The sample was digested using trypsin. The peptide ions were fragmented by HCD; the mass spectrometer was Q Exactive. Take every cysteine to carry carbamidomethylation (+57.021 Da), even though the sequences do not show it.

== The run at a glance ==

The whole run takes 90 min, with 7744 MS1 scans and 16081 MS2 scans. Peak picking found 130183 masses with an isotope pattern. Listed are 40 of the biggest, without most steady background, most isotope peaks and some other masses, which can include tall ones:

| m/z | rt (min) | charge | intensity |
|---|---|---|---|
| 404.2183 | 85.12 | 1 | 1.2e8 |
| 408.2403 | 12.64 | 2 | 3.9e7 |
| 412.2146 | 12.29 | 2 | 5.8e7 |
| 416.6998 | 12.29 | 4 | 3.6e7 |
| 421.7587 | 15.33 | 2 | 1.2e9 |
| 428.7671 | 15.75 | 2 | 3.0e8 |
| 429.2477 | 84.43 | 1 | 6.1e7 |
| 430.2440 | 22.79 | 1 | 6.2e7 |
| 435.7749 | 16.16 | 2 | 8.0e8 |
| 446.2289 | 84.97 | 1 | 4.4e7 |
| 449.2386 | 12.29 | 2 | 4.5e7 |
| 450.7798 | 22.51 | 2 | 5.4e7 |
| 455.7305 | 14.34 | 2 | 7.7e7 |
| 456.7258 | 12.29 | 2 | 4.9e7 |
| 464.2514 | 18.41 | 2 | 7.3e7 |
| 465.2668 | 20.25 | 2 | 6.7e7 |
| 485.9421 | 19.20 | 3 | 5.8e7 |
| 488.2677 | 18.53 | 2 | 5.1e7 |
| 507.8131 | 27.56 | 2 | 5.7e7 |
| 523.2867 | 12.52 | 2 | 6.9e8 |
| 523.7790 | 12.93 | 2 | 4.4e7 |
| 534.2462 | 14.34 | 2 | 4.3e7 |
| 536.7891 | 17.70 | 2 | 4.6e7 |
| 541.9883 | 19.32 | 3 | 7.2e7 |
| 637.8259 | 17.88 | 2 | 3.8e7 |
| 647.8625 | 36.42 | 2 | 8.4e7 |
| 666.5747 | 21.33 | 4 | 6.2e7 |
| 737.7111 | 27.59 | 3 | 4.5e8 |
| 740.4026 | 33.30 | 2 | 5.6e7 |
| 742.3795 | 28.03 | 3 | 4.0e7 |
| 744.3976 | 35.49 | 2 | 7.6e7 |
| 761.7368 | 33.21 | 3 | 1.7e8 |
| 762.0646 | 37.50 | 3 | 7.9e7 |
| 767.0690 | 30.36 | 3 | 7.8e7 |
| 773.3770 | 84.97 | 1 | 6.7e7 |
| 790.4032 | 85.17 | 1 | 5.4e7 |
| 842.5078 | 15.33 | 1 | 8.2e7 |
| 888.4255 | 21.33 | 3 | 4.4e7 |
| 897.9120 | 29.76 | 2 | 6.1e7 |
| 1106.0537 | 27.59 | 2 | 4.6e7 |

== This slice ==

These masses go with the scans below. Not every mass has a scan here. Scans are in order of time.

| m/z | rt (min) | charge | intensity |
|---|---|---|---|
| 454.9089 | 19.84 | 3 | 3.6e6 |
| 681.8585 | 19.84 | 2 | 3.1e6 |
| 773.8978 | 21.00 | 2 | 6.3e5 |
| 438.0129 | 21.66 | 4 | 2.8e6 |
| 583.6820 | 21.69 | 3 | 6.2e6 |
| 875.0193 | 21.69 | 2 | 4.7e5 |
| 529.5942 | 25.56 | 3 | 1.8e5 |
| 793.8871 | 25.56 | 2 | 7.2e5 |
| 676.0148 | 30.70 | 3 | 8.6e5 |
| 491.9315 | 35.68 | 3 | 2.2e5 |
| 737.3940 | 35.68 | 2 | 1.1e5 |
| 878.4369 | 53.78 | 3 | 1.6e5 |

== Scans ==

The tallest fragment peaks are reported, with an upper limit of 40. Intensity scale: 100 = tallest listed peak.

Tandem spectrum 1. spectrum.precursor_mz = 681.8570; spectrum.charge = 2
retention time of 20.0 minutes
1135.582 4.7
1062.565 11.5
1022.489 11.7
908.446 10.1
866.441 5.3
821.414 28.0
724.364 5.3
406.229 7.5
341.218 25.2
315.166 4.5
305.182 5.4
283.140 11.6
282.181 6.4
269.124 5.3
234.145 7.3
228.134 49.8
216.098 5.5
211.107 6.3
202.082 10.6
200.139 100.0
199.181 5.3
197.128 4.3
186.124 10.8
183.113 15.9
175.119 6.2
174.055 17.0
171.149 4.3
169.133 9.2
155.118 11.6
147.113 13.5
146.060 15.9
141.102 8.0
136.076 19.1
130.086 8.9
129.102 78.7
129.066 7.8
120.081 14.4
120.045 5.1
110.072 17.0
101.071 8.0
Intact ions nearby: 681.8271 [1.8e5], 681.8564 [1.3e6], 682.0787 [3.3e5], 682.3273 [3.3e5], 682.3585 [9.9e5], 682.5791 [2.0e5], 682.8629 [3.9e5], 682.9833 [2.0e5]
Peptide matches:
1. NLLNSPGNFTASK [high, 99%]
Ion assignments: 120.081 [imm(F)], 129.102 [y1-H2O], 130.086 [y1-NH3], 147.113 [y1], 200.139 [a2], 202.082 [int. NS], 211.107 [b2-NH3], 228.134 [b2], 234.145 [y2], 269.124 [int. PGN], 305.182 [y3], 315.166 [int. LNS], 341.218 [b3], 406.229 [y4], 724.364 [y7], 821.414 [y8], 908.446 [y9], 1022.489 [y10], 1135.582 [y11]

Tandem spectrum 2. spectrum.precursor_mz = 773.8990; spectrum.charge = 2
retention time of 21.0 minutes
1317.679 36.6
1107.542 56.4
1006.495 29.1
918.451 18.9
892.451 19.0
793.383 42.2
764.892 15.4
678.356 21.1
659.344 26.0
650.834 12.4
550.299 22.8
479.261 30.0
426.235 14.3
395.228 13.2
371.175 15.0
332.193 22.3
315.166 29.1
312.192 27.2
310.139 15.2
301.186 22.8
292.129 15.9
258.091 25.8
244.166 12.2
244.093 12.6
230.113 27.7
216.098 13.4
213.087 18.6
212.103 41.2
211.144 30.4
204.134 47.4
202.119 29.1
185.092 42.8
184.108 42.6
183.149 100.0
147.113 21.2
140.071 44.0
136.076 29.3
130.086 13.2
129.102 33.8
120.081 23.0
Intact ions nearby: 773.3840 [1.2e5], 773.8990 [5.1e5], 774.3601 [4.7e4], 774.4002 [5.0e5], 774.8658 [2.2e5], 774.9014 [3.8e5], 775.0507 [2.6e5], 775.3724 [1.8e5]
Peptide matches:
1. QTPITNVDQAFQGK [high, 99%]
Ion assignments: 120.081 [imm(F)], 129.102 [y1-H2O], 130.086 [y1-NH3], 147.113 [y1], 183.149 [int. PI-CO], 202.119 [a2], 204.134 [y2], 211.144 [int. PI], 212.103 [b2-H2O], 213.087 [b2-NH3], 216.098 [int. TN], 230.113 [b2], 244.093 [int. DQ], 310.139 [b3-NH3], 312.192 [int. TPI], 315.166 [y3-NH3], 332.193 [y3], 426.235 [int. PITN], 479.261 [y4], 550.299 [y5], 650.834 [y12-NH3++], 659.344 [y12++], 678.356 [y6], 764.892 [p-H2O++], 793.383 [y7], 892.451 [y8], 1006.495 [y9], 1107.542 [y10], 1317.679 [y12]

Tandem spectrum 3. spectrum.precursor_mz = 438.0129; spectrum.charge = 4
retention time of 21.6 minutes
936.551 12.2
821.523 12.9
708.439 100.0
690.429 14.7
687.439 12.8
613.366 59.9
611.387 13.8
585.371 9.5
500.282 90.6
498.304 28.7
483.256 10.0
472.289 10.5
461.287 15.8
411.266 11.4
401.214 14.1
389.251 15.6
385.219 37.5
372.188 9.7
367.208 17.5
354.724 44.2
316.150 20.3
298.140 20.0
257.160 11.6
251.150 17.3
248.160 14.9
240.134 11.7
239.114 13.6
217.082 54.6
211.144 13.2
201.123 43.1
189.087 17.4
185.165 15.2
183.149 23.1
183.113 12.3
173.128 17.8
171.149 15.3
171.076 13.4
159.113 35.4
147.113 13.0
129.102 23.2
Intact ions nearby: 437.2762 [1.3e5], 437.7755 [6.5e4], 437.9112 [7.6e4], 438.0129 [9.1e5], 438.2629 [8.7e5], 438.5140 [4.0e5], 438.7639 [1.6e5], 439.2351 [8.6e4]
Peptide matches:
1. KQSGVIVTDLPILHTK [high, 99%]
Ion assignments: 129.102 [y1-H2O], 147.113 [y1], 173.128 [int. VT-CO], 183.113 [int. VT-H2O], 183.149 [int. LP-CO], 189.087 [int. TD-CO], 201.123 [int. VT], 211.144 [int. LP], 217.082 [int. TD], 239.114 [int. HT], 240.134 [b2-NH3], 248.160 [y2], 251.150 [int. LH], 257.160 [b2], 298.140 [int. VTD-H2O], 316.150 [int. VTD], 354.724 [y6++], 367.208 [y3-H2O], 372.188 [int. QSGV], 385.219 [y3], 401.214 [b4], 411.266 [y7++], 461.287 [int. PILH], 472.289 [a5], 483.256 [b5-NH3], 498.304 [y4], 500.282 [b5], 585.371 [a6], 611.387 [y5], 613.366 [b6], 690.429 [y6-H2O], 708.439 [y6], 821.523 [y7], 936.551 [y8]

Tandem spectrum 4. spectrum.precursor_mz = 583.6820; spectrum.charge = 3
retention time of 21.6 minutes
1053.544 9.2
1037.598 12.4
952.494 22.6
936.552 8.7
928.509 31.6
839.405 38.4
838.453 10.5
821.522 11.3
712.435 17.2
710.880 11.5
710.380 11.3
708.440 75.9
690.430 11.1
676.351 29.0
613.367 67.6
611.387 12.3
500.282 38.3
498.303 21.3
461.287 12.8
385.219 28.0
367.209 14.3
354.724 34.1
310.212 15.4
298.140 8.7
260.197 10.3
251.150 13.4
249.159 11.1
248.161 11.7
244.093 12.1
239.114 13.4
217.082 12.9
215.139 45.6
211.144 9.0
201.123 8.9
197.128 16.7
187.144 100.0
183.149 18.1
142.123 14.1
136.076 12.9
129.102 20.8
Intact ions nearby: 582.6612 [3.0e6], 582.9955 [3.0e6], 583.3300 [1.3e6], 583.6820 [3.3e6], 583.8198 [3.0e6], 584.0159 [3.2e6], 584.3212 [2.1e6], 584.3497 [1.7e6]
Same neutral mass as scan 3, in a different charge state and at about the same time. The peaks in common include that scan's y2, y3, y4, y5, y6, y6++, y7 and y8.
Peptide matches:
1. KQSGVIVTDLPILHTK [high, 99%]
Ion assignments: 129.102 [y1-H2O], 183.149 [int. LP-CO], 201.123 [int. VT], 211.144 [int. LP], 217.082 [int. TD], 239.114 [int. HT], 248.161 [y2], 251.150 [int. LH], 354.724 [y6++], 367.209 [y3-H2O], 385.219 [y3], 461.287 [int. PILH], 498.303 [y4], 500.282 [b5], 611.387 [y5], 613.367 [b6], 690.430 [y6-H2O], 708.440 [y6], 712.435 [b7], 821.522 [y7], 928.509 [b9], 936.552 [y8], 1037.598 [y9]

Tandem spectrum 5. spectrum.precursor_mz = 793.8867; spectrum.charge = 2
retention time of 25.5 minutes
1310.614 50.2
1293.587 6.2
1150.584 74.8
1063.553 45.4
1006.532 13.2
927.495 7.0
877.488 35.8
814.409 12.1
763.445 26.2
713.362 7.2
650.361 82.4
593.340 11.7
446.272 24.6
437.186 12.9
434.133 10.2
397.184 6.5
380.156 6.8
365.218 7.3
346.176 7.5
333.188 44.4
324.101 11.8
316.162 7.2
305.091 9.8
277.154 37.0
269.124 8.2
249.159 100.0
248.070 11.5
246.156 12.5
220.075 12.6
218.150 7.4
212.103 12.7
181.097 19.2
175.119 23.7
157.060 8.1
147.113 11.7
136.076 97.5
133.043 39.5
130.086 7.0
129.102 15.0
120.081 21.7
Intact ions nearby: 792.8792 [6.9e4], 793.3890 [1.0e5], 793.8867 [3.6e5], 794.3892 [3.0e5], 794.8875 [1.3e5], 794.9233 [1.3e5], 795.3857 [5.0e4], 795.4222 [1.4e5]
Peptide matches:
1. IYCSGENLGFISAR [high, 99%]
Ion assignments: 120.081 [imm(F)], 133.043 [imm(C(cam))], 136.076 [imm(Y)], 175.119 [y1], 220.075 [int. CS-CO], 246.156 [y2], 248.070 [int. CS], 249.159 [a2], 277.154 [b2], 305.091 [int. CSG], 316.162 [y3-NH3], 324.101 [int. YC], 333.188 [y3], 434.133 [int. CSGE], 437.186 [b3], 446.272 [y4], 593.340 [y5], 650.361 [y6], 763.445 [y7], 877.488 [y8], 1006.532 [y9], 1063.553 [y10], 1150.584 [y11], 1293.587 [y12-NH3], 1310.614 [y12]

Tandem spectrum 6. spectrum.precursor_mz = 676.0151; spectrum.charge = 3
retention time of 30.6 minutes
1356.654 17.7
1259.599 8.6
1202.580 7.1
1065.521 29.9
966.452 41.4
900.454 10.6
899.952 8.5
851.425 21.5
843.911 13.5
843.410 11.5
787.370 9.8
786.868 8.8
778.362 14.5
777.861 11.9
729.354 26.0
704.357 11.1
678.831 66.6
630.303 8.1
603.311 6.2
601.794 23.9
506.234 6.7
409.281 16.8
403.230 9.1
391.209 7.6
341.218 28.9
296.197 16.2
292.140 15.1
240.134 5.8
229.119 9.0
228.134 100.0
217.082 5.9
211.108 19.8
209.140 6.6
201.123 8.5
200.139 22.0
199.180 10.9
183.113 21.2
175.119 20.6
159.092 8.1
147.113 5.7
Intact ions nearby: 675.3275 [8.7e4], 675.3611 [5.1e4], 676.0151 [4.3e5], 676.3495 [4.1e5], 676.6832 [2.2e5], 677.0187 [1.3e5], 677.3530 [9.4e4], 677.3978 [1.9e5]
Peptide matches:
1. LNIIDTPGHVDFTAEVER [low, 50%]
2. INLIDTPGHVDFTAEVER [low, 50%]
Leucine and isoleucine cannot be told apart here.
Ion assignments (first sequence): 175.119 [y1], 200.139 [a2], 201.123 [int. ID-CO], 211.108 [b2-NH3], 217.082 [int. DT], 228.134 [b2], 229.119 [int. ID], 292.140 [int. PGH], 341.218 [b3], 391.209 [int. PGHV], 403.230 [y3], 506.234 [int. PGHVD], 601.794 [y10++], 603.311 [y5], 630.303 [y11++], 678.831 [y12++], 704.357 [y6], 729.354 [y13++], 777.861 [y14-H2O++], 778.362 [y14-NH3++], 786.868 [y14++], 787.370 [y14++ 13C], 843.410 [y15++], 843.911 [y15++ 13C], 851.425 [y7], 899.952 [y16++], 900.454 [y16++ 13C], 966.452 [y8], 1065.521 [y9], 1202.580 [y10], 1259.599 [y11], 1356.654 [y12]

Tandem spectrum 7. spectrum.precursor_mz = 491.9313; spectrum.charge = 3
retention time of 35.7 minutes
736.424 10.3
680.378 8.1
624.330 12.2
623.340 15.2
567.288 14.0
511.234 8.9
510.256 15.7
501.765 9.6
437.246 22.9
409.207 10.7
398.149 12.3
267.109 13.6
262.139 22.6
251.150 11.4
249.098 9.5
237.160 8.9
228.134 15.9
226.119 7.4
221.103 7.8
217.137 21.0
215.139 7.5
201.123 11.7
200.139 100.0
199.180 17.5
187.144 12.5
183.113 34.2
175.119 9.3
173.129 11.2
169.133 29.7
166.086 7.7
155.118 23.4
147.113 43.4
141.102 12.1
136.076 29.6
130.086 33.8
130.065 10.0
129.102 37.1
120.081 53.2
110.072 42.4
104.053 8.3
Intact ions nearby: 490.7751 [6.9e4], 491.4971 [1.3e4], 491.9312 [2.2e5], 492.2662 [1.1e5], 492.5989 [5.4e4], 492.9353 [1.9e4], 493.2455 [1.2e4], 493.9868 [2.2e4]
Peptide matches:
1. NLLMEHLLTFDK [high, 99%]
Ion assignments: 104.053 [imm(M)], 110.072 [imm(H)], 120.081 [imm(F)], 129.102 [y1-H2O], 130.086 [y1-NH3], 147.113 [y1], 187.144 [int. LT-CO], 200.139 [a2], 215.139 [int. LT], 228.134 [b2], 249.098 [int. EH-H2O], 251.150 [int. HL], 262.139 [y2], 267.109 [int. EH], 398.149 [int. MEH], 409.207 [y3], 437.246 [y7++], 501.765 [y8++], 510.256 [y4], 511.234 [int. LMEH], 567.288 [y9++], 623.340 [y5], 736.424 [y6]

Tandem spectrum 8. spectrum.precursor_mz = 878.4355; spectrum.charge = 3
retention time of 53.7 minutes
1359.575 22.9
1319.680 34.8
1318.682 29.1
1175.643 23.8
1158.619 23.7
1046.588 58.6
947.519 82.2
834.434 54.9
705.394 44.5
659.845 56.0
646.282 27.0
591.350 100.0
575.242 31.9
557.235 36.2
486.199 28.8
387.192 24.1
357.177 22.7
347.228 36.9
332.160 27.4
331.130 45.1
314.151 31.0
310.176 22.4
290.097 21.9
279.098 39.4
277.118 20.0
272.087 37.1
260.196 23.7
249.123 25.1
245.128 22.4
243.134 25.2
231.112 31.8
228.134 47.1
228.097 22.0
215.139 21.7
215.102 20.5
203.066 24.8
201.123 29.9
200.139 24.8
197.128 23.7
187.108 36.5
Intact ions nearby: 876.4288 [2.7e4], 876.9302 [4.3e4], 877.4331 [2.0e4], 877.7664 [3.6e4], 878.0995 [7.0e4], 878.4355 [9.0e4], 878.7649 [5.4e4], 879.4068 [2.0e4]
Peptide matches:
1. EFSGTAASDTLYDVQVIENPFSIK via the M+2 peak [medium, 80%]
2. EFSGTAASDTLYDVQ(+0.98)VIENPFSIK via the M+1 peak [very low, 5%]
A deamidated peptide is hard to tell from a heavier isotope of the unmodified one.
Ion assignments (first sequence): 249.123 [a2], 260.196 [y2], 277.118 [b2], 314.151 [int. PFS-H2O], 332.160 [int. PFS], 347.228 [y3], 357.177 [int. IEN], 575.242 [b6-H2O], 591.350 [y5], 646.282 [b7-H2O], 705.394 [y6], 834.434 [y7], 947.519 [y8], 1046.588 [y9]

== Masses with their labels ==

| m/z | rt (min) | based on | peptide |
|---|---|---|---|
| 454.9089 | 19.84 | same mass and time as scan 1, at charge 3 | NLLNSPGNFTASK |
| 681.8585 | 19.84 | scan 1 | NLLNSPGNFTASK |
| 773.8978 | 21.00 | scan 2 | QTPITNVDQAFQGK |
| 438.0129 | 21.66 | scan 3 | KQSGVIVTDLPILHTK |
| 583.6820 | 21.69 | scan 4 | KQSGVIVTDLPILHTK |
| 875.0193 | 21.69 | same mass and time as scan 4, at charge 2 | KQSGVIVTDLPILHTK |
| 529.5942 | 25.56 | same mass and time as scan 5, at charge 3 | IYCSGENLGFISAR |
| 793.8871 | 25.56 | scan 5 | IYCSGENLGFISAR |
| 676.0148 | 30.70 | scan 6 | LNIIDTPGHVDFTAEVER (I or L uncertain) |
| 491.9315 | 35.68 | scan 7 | NLLMEHLLTFDK |
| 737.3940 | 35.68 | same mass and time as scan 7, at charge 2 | NLLMEHLLTFDK |
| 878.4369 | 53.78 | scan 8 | EFSGTAASDTLYDVQVIENPFSIK via the M+2 peak (uncertain) |